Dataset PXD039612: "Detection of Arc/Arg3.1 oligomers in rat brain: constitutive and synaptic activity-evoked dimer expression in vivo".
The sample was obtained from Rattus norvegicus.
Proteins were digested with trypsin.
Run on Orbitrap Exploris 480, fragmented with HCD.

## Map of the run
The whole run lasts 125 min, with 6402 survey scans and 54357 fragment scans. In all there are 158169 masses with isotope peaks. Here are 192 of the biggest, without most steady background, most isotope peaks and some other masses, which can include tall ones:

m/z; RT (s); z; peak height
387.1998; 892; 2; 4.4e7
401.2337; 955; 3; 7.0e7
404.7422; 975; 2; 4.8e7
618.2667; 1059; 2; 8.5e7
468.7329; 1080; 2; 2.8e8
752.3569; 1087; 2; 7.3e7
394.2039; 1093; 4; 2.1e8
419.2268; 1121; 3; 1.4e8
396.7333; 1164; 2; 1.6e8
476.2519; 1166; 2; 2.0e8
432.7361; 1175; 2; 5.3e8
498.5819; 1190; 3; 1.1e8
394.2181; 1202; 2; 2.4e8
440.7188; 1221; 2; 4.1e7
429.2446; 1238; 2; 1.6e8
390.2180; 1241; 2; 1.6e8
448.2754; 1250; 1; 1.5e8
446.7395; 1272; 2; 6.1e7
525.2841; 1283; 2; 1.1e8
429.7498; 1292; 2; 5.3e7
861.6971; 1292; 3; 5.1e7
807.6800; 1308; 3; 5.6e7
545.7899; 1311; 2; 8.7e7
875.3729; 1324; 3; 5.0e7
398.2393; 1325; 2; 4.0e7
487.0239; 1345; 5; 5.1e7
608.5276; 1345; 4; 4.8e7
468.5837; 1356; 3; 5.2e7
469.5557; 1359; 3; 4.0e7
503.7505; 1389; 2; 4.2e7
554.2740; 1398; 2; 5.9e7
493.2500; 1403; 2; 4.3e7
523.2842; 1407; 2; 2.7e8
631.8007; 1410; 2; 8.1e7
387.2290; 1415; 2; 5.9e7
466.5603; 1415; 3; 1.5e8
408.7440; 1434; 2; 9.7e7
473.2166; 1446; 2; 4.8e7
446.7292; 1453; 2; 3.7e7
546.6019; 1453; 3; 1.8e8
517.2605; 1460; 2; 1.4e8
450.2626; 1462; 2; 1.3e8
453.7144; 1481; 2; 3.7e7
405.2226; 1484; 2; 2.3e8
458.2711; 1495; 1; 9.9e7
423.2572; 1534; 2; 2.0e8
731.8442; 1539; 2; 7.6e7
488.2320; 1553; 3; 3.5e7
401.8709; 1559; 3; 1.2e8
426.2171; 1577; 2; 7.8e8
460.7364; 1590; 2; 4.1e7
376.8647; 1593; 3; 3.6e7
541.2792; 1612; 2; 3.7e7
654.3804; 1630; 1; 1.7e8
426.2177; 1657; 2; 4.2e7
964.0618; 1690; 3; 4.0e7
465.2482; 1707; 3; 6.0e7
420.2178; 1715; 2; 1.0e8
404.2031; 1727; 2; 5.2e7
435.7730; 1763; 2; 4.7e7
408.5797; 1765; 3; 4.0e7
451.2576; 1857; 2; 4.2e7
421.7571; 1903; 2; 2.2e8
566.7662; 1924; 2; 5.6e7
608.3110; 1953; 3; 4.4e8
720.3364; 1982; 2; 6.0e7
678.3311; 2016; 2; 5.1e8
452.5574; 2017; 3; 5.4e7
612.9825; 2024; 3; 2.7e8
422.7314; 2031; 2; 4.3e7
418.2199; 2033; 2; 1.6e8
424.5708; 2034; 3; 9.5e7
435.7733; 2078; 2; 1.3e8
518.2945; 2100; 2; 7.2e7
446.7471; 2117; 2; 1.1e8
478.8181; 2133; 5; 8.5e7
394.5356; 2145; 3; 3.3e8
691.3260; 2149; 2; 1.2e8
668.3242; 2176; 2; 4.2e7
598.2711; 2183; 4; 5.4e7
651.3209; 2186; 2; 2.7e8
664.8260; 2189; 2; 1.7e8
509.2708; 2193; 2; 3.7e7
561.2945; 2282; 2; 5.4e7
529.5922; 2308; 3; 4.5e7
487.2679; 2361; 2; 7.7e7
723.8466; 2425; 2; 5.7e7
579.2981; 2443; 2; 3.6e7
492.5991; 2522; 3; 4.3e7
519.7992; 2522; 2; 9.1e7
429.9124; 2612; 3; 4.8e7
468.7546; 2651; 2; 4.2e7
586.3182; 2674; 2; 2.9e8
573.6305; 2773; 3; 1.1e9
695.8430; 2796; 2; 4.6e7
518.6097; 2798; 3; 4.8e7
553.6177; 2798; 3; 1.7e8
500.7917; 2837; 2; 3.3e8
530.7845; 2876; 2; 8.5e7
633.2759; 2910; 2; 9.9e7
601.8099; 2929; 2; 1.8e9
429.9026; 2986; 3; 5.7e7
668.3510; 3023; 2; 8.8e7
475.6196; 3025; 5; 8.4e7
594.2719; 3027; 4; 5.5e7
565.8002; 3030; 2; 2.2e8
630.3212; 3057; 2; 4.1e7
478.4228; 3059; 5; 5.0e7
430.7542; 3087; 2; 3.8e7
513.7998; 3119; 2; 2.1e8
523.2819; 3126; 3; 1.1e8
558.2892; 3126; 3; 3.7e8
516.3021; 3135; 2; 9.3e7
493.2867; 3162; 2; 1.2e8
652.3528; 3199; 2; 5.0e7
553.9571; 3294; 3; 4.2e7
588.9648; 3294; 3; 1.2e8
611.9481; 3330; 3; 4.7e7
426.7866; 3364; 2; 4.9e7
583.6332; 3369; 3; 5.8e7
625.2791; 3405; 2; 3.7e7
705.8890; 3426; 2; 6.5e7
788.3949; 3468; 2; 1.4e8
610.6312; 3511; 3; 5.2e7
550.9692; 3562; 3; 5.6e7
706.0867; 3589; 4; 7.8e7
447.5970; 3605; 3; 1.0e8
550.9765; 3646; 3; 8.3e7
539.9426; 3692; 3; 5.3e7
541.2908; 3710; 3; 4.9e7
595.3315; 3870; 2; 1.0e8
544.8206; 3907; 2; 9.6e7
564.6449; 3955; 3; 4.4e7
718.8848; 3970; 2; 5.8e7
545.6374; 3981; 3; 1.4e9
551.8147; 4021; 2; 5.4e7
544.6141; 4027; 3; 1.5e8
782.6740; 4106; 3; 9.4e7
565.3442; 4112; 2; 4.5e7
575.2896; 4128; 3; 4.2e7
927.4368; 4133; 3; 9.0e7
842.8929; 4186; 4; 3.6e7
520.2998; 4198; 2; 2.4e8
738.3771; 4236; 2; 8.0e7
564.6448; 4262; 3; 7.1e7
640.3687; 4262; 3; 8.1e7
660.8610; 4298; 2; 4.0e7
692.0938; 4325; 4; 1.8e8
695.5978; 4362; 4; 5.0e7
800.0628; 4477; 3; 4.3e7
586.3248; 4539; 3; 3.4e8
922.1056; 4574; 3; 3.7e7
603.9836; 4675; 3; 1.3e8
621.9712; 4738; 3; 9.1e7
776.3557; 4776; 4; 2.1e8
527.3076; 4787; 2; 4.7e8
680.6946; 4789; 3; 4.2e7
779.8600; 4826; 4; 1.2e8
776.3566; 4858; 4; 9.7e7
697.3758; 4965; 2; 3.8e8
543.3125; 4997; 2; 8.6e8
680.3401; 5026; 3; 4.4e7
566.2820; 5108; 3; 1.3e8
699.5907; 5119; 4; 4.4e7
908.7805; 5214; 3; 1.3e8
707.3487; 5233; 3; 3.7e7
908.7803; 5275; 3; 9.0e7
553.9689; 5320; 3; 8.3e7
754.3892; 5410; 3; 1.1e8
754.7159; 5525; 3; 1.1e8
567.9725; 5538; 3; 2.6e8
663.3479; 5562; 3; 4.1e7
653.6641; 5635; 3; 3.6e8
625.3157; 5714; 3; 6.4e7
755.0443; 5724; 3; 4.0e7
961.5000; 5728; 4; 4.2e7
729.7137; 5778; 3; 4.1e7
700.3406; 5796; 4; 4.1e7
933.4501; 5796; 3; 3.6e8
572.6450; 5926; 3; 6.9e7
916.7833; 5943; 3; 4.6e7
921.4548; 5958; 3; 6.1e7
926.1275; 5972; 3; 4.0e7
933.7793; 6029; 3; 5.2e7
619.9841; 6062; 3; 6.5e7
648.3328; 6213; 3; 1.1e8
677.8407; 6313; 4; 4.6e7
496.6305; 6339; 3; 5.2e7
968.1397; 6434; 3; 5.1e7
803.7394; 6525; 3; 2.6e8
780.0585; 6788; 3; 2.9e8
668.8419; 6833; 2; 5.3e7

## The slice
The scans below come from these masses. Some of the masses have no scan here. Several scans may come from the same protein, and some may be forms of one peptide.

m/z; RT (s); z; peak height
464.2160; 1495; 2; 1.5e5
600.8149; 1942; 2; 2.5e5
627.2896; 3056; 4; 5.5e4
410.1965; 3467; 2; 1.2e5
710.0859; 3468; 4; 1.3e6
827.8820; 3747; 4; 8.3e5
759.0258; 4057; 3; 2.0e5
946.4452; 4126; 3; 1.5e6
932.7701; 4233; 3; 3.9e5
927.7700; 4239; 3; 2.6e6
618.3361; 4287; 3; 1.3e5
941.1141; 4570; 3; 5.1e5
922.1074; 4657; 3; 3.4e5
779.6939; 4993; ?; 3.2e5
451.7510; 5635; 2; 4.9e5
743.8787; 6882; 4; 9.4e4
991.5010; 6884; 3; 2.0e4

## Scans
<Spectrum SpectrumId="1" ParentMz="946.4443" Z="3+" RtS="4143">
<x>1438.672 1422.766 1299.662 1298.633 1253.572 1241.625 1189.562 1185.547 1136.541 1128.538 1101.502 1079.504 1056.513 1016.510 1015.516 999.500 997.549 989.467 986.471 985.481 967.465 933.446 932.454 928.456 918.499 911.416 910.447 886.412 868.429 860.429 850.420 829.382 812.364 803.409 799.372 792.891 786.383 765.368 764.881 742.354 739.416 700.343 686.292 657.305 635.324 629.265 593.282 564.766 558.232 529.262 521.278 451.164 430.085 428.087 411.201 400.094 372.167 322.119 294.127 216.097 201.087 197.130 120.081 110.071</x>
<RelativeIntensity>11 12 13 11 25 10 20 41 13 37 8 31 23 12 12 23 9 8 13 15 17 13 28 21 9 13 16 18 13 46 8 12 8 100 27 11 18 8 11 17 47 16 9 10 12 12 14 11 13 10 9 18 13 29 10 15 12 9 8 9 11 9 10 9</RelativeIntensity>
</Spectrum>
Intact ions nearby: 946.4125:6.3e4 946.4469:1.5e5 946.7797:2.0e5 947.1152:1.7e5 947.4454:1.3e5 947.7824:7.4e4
Putative peptide: AYHE[Carbamidomethyl]QLTVAEITNAC[Carbamidomethyl]FEPANQM[Oxidation]VK (30%); else [Carbamidomethyl]-AYHEQLTVAEITNAC[Carbamidomethyl]FEPANQM[Oxidation]VK (5%)
Assignments (first sequence): 521.28 is y4+; 635.32 is y5+; 803.41 is y7+; 932.45 is y8+; 372.17 is b3+; 558.23 is b4+; 686.29 is b5+; 799.37 is b6+; 999.50 is b8+; 739.42 is y7-CH4SO+; 786.38 is y7-NH3+; 911.42 is y16-NH3++; 411.20 is internal PANQ; 529.26 is internal E[Carbamidomethyl]QLT; 657.31 is internal PANQM[Oxidation]V; 110.07 is imm H; 120.08 is imm F

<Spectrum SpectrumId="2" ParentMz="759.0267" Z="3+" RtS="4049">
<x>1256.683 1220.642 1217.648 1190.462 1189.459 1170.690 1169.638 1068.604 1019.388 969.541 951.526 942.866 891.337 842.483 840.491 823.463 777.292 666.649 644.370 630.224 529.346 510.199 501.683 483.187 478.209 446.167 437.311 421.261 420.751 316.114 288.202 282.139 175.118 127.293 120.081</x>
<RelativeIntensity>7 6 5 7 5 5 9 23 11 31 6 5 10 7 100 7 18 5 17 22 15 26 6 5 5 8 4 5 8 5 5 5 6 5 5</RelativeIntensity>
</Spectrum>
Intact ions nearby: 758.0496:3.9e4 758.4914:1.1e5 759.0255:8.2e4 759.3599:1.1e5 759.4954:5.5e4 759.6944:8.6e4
Putative peptide: HETDM[Oxidation]FNQSTVEPVDQLLR (99%)
Assignments: 175.12 is y1+; 288.20 is y2+; 529.35 is y4+; 644.37 is y5+; 840.49 is y7+; 420.75 is y7++; 969.54 is y8+; 1068.60 is y9+; 1169.64 is y10+; 1256.68 is y11+; 483.19 is b4+; 630.22 is b5+; 777.29 is b6+; 891.34 is b7+; 446.17 is b7++; 1019.39 is b8+; 510.20 is b8++; 823.46 is y7-NH3+; 951.53 is y8-H2O+; 501.68 is b8-NH3++; 1189.46 is b10-H2O+; 1190.46 is b10-NH3+; 120.08 is imm F

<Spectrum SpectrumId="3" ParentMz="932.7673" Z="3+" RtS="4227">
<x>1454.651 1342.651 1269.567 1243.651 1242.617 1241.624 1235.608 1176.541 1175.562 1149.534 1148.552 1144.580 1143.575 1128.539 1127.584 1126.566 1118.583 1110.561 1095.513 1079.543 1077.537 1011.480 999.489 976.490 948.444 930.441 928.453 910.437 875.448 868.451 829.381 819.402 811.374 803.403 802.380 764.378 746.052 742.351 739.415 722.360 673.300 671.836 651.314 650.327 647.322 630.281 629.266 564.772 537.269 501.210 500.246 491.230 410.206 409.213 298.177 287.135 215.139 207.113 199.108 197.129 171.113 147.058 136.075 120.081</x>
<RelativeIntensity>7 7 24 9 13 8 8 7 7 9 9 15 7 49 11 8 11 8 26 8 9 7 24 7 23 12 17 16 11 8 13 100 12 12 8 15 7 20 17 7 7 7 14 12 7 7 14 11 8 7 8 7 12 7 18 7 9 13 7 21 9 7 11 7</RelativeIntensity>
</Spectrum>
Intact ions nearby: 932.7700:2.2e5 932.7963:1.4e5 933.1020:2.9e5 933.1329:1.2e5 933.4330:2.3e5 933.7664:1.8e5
Putative peptide: AYHEQLTVAEITNAC[Carbamidomethyl]FEPANQM[Dioxidation]VK (40%)
Assignments: 409.21 is y3+; 537.27 is y4+; 651.31 is y5+; 819.40 is y7+; 410.21 is y7++; 948.44 is y8+; 1095.51 is y9+; 1148.55 is y20++; 501.21 is b4+; 629.27 is b5+; 742.35 is b6+; 802.38 is y7-NH3+; 930.44 is y8-H2O+; 207.11 is a2+; 287.14 is internal TNA; 673.30 is internal PANQM[Dioxidation]V; 120.08 is imm F; 136.08 is imm Y

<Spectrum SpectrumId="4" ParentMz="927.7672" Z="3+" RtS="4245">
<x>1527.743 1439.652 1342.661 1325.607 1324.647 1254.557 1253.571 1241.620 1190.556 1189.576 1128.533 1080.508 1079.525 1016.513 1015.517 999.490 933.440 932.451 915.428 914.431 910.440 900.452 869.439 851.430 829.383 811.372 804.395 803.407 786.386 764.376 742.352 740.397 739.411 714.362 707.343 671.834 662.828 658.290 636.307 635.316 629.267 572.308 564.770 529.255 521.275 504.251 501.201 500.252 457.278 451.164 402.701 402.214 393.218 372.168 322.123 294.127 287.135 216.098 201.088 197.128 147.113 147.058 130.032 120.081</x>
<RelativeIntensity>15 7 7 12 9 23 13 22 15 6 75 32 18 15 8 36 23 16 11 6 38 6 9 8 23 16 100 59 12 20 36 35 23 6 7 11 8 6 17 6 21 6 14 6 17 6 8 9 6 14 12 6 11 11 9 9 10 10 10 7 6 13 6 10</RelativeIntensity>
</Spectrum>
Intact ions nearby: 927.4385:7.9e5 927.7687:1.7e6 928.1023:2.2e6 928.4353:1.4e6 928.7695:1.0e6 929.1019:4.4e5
Putative peptide: AYHEQLTVAEITNAC[Carbamidomethyl]FEPAN[Deamidated]QM[Oxidation]VK (98%)
Assignments: 147.11 is y1+; 393.22 is y3+; 521.28 is y4+; 636.31 is y5+; 707.34 is y6+; 804.40 is y7+; 402.70 is y7++; 933.44 is y8+; 1080.51 is y9+; 372.17 is b3+; 629.27 is b5+; 742.35 is b6+; 457.28 is y4-CH4SO+; 504.25 is y4-NH3+; 572.31 is y5-CH4SO+; 740.40 is y7-CH4SO+; 869.44 is y8-CH4SO+; 915.43 is y8-H2O+; 1016.51 is y9-CH4SO+; 811.37 is y14-H2O++; 714.36 is a6+; 287.14 is internal TNA; 658.29 is internal PAN[Deamidated]QM[Oxidation]V; 120.08 is imm F

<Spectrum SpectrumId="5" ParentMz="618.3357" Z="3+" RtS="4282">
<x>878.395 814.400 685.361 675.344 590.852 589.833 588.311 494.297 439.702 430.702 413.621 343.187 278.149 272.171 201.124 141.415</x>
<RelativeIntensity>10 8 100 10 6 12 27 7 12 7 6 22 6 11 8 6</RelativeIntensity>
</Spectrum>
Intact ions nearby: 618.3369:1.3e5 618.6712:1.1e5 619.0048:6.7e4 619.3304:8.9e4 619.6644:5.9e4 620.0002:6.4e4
Putative peptide: VGINYQPPTVVPGGDLAR (60%)
Assignments: 588.31 is y6+; 685.36 is y7+; 343.19 is y7++; 589.83 is y12++; 675.34 is b6+; 201.12 is internal TV; 494.30 is internal PPTVV

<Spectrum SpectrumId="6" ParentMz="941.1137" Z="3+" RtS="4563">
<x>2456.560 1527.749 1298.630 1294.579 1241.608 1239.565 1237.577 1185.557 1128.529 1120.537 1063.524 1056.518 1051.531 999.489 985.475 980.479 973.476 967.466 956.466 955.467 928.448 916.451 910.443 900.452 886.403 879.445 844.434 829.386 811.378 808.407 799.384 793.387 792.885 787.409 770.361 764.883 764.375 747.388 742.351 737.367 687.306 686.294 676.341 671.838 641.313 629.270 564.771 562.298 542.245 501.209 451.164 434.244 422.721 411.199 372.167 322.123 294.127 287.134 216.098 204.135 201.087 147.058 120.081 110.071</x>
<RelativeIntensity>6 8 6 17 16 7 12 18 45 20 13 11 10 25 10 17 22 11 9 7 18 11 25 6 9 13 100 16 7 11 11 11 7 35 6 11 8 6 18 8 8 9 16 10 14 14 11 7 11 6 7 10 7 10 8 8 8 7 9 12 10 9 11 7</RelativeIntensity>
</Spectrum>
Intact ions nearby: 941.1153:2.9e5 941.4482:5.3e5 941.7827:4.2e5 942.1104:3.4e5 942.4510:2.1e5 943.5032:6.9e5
Putative peptide: unassigned

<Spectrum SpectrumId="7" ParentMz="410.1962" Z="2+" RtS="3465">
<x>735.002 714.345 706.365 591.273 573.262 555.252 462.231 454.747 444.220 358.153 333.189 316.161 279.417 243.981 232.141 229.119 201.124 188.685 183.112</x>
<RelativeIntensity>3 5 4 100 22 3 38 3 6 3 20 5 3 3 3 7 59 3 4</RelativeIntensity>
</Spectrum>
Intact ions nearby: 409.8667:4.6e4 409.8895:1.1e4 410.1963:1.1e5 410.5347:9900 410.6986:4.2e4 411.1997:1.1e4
Putative peptide: EVETEGR (40%); else EVEETGR (20%)
Assignments (first sequence): 232.14 is y2+; 462.23 is y4+; 591.27 is y5+; 229.12 is b2+; 444.22 is y4-H2O+; 573.26 is y5-H2O+; 201.12 is a2+

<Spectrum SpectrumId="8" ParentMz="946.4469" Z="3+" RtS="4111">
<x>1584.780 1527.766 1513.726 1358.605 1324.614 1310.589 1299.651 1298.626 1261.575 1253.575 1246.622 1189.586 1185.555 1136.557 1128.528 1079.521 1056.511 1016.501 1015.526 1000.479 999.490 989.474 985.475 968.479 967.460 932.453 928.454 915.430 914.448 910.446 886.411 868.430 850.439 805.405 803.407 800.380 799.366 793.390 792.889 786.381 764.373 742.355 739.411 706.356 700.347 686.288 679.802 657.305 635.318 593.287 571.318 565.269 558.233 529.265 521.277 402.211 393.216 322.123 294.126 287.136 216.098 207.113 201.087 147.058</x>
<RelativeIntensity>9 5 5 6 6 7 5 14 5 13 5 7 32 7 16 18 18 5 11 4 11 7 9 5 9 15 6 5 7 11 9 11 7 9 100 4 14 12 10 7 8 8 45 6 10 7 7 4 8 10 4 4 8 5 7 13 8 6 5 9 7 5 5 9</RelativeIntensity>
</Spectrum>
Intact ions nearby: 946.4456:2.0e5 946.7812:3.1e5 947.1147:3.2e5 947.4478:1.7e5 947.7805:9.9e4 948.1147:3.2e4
Putative peptide: [Carbamidomethyl]-AYHEQLTVAEITNAC[Carbamidomethyl]FEPANQM[Oxidation]VK (40%); else AYH[Carbamidomethyl]EQLTVAEITNAC[Carbamidomethyl]FEPANQM[Oxidation]VK (25%); else AYHE[Carbamidomethyl]QLTVAEITNAC[Carbamidomethyl]FEPANQM[Oxidation]VK (5%)
Assignments (first sequence): 393.22 is y3+; 521.28 is y4+; 635.32 is y5+; 706.36 is y6+; 803.41 is y7+; 402.21 is y7++; 932.45 is y8+; 1079.52 is y9+; 1310.59 is y11+; 558.23 is b4+; 686.29 is b5+; 799.37 is b6+; 999.49 is b8+; 764.37 is b13++; 571.32 is y5-CH4SO+; 739.41 is y7-CH4SO+; 786.38 is y7-NH3+; 914.45 is y8-H2O+; 915.43 is y8-NH3+; 1015.53 is y9-CH4SO+; 287.14 is internal TNA; 657.31 is internal PANQM[Oxidation]V

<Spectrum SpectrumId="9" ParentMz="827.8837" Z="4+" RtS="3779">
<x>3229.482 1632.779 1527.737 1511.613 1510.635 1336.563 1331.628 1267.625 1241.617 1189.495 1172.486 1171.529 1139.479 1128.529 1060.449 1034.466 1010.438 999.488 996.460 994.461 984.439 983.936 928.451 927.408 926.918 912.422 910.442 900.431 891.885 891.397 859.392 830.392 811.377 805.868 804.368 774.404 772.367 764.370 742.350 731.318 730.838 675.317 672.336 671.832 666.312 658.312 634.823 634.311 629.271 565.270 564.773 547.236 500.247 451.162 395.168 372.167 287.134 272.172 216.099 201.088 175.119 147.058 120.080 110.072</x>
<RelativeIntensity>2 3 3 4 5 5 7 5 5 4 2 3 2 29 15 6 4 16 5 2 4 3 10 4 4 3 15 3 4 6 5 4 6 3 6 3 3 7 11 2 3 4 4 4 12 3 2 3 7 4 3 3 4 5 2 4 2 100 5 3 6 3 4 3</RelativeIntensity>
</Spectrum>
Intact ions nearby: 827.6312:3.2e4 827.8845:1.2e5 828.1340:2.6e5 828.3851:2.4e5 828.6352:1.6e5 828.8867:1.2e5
Compared with scan 4, the neutral mass is about 527.23 Da heavier. Recurring here: scan 4's b3+, b5+ and b6+. Shifted by that mass, divided by the ion's charge: that scan's y7+ to 1331.63 (y11+ here), y7++ to 666.31 (y11++ here).
Putative peptide: AYHEQLTVAEITNAC[Carbamidomethyl]FEPANQM[Oxidation]VKC[Carbamidomethyl]DPR (90%)
Assignments: 175.12 is y1+; 272.17 is y2+; 547.24 is y4+; 675.32 is y5+; 774.40 is y6+; 1331.63 is y11+; 666.31 is y11++; 730.84 is y12++; 804.37 is y13++; 372.17 is b3+; 629.27 is b5+; 742.35 is b6+; 1267.63 is y11-CH4SO+; 634.31 is y11-CH4SO++; 772.37 is y13-CH4SO++; 996.46 is b9-NH3+; 1510.64 is b26-NH3++; 201.09 is internal AE; 216.10 is internal TN; 287.13 is internal TNA; 395.17 is internal HEQ; 110.07 is imm H; 120.08 is imm F

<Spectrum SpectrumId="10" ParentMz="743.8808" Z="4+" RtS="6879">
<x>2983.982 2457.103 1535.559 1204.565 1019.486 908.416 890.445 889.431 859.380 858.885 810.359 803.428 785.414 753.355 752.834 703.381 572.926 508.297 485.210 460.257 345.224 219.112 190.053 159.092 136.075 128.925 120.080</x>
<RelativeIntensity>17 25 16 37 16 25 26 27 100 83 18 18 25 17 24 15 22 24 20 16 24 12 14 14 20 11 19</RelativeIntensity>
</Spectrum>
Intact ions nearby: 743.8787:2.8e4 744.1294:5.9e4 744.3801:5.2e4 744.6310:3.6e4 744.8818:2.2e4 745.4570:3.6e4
Putative peptide: FAAGELLTLLQVPDGGWWEGEKDDGLR (90%)
Assignments: 345.22 is y3+; 460.26 is y4+; 703.38 is y6+; 889.43 is y8+; 1204.57 is y10+; 752.83 is y13++; 810.36 is y14++; 858.89 is y15++; 572.93 is y15+++; 908.42 is y16++; 219.11 is b2+; 803.43 is b8+; 785.41 is b8-H2O+; 120.08 is imm F; 159.09 is imm W; 859.38 is y15++ iso1

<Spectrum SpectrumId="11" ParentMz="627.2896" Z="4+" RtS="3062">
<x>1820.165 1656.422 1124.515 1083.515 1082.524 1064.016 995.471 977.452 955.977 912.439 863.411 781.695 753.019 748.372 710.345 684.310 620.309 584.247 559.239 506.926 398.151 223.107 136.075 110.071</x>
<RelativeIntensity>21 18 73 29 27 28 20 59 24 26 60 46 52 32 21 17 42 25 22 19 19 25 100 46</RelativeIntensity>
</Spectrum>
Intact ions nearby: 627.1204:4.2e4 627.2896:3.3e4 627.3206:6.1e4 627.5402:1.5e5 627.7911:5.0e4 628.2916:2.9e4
Putative peptide: YSEDTADRPPLHFNDQSGFGPR (90%)
Assignments: 620.31 is y6+; 748.37 is y7+; 863.41 is y8+; 977.45 is y9+; 1124.52 is y10+; 955.98 is y17++; 1064.02 is y19++; 781.70 is y21+++; 223.11 is a2+; 110.07 is imm H; 136.08 is imm Y

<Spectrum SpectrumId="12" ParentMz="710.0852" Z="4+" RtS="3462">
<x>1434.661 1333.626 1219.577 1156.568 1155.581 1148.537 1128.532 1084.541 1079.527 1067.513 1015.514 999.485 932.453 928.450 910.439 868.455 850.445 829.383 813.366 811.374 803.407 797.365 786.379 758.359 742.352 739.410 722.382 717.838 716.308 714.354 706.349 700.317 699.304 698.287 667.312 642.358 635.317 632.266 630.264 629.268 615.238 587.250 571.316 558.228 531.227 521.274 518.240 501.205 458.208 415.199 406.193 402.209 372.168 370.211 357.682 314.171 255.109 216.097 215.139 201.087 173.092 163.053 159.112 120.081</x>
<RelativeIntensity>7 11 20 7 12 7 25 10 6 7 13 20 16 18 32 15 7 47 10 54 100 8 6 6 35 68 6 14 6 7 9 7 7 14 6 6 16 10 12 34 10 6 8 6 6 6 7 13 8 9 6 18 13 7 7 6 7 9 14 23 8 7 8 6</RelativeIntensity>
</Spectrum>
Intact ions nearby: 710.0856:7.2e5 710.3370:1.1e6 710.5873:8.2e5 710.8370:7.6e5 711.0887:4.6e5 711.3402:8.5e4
Putative peptide: no peptide assigned

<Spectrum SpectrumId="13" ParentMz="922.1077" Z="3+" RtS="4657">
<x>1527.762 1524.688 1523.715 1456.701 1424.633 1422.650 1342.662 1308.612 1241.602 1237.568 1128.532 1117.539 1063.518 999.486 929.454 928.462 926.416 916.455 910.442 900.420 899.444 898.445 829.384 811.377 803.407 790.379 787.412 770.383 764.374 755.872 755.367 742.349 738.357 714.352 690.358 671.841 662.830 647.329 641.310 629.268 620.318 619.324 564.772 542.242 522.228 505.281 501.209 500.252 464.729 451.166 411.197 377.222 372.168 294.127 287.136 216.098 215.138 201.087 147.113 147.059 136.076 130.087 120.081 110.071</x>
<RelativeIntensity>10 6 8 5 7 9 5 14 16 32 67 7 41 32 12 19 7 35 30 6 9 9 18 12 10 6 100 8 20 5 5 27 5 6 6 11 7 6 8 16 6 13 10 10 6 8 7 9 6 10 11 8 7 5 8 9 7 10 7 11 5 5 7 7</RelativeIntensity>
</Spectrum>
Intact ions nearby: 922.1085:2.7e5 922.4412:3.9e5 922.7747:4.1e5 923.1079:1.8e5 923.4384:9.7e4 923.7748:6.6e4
Compared with scan 4, the neutral mass is about 16.98 Da lighter. Recurring here: that scan's b3+, b5+, b6+ and y1+. Moved by the same mass: scan 4's y5+ to 619.32, y6+ to 690.36, y7+ to 787.41, y8+ to 916.46, y9+ to 1063.52.
Putative peptide: AYHEQLTVAEITNAC[Carbamidomethyl]FEPANQMVK (99%)
Assignments: 147.11 is y1+; 377.22 is y3+; 505.28 is y4+; 619.32 is y5+; 690.36 is y6+; 787.41 is y7+; 916.46 is y8+; 1063.52 is y9+; 372.17 is b3+; 501.21 is b4+; 629.27 is b5+; 742.35 is b6+; 130.09 is y1-NH3+; 770.38 is y7-NH3+; 898.45 is y8-H2O+; 714.35 is a6+; 287.14 is internal TNA; 411.20 is internal PANQ; 542.24 is internal PANQM; 641.31 is internal PANQMV; 110.07 is imm H; 120.08 is imm F; 136.08 is imm Y; 899.44 is y8-H2O+ iso1

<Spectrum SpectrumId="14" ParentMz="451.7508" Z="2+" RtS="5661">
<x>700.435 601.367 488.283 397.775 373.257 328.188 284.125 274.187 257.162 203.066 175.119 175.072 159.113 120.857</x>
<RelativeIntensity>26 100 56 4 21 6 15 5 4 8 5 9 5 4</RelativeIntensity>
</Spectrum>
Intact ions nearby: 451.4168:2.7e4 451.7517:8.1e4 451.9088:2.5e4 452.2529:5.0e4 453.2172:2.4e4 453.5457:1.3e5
Putative peptide: DSVALELR (70%)
Assignments: 175.12 is y1+; 601.37 is y5+; 700.44 is y6+; 203.07 is b2+; 284.13 is b3-H2O+; 175.07 is a2+

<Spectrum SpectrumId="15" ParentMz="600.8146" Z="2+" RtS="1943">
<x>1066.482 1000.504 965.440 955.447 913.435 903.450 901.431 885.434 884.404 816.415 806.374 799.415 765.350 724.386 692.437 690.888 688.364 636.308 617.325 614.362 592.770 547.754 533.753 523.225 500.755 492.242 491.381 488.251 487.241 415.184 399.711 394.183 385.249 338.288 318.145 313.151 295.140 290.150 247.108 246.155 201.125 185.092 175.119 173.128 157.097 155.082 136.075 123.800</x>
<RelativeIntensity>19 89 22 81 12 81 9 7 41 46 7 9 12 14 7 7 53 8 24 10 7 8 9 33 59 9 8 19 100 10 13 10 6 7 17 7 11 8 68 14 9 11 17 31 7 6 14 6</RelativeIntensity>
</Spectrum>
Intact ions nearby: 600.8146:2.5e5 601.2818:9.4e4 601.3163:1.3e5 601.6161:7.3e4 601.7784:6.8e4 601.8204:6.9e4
Putative peptide: SIPSQAEIEAR (99%)
Assignments: 175.12 is y1+; 246.16 is y2+; 617.33 is y5+; 688.36 is y6+; 816.42 is y7+; 903.45 is y8+; 1000.50 is y9+; 500.76 is y9++; 201.13 is b2+; 399.71 is y7-H2O++; 885.43 is y8-H2O+; 492.24 is y9-NH3++; 173.13 is a2+; 157.10 is internal PS-CO; 185.09 is internal PS; 295.14 is internal PSQ-H2O; 313.15 is internal PSQ

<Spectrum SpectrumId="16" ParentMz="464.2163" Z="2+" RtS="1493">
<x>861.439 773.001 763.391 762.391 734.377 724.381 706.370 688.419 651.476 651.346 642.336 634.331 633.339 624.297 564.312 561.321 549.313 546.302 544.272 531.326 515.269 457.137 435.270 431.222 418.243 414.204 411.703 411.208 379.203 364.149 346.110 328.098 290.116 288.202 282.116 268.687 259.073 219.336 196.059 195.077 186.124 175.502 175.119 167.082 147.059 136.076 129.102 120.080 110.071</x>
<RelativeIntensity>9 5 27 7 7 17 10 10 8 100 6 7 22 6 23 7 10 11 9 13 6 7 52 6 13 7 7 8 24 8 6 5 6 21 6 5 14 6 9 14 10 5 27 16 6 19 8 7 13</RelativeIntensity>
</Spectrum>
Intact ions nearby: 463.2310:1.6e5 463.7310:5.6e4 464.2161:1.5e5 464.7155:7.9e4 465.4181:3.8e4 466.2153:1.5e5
Putative peptide: EM[Oxidation]SEFIR (99%)
Assignments: 175.12 is y1+; 288.20 is y2+; 435.27 is y3+; 564.31 is y4+; 651.35 is y5+; 418.24 is y3-NH3+; 546.30 is y4-H2O+; 633.34 is y5-H2O+; 734.38 is y6-CH4SO+; 259.07 is b2-H2O+; 346.11 is b3-H2O+; 364.15 is internal SEF; 120.08 is imm F

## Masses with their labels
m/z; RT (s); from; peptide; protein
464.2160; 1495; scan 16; EM[Oxidation]SEFIR; Gas7 (or a close relative)
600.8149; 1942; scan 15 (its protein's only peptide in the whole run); SIPSQAEIEAR; Zfyve19 (rests on one peptide)
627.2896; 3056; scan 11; YSEDTADRPPLHFNDQSGFGPR; Cyp2d4
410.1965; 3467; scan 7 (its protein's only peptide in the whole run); EVETEGR (only a guess); Ptprb, if the peptide is right (rests on one peptide)
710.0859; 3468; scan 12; unknown; -
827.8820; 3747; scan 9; AYHEQLTVAEITNAC[Carbamidomethyl]FEPANQM[Oxidation]VKC[Carbamidomethyl]DPR; Tuba1c
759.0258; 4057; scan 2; HETDM[Oxidation]FNQSTVEPVDQLLR; Gas7
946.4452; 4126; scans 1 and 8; [Carbamidomethyl]-AYHEQLTVAEITNAC[Carbamidomethyl]FEPANQM[Oxidation]VK (only a guess); Tuba1c, if the peptide is right
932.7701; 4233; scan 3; AYHEQLTVAEITNAC[Carbamidomethyl]FEPANQM[Dioxidation]VK (only a guess); Tuba1c, if the peptide is right
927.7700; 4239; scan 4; AYHEQLTVAEITNAC[Carbamidomethyl]FEPAN[Deamidated]QM[Oxidation]VK; Tuba1c
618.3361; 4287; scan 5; VGINYQPPTVVPGGDLAR (uncertain); Tuba1c, if the peptide is right
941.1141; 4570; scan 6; unknown; -
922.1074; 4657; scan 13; AYHEQLTVAEITNAC[Carbamidomethyl]FEPANQMVK; Tuba1c
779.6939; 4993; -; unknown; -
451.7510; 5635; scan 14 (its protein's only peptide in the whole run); DSVALELR (uncertain); Thada, if the peptide is right (rests on one peptide)
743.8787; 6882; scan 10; FAAGELLTLLQVPDGGWWEGEKDDGLR; Gas7
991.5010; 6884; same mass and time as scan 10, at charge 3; FAAGELLTLLQVPDGGWWEGEKDDGLR; Gas7

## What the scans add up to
- Scans 2, 10 and 16: 3 peptides of Growth arrest-specific protein 7 (Gas7, A0A8I5ZM72). These scans cover residues 23-49, 236-242 and 431-449 of its 476 residues. 1 of the peptides could also come from a close relative.
- Scans 4, 9 and 13: 2 peptides of Tubulin alpha-1C chain (Tuba1c, Q6AYZ1). These scans cover residues 281-308 of its 449 residues. Scans 1, 3, 5 and 8 may belong here too.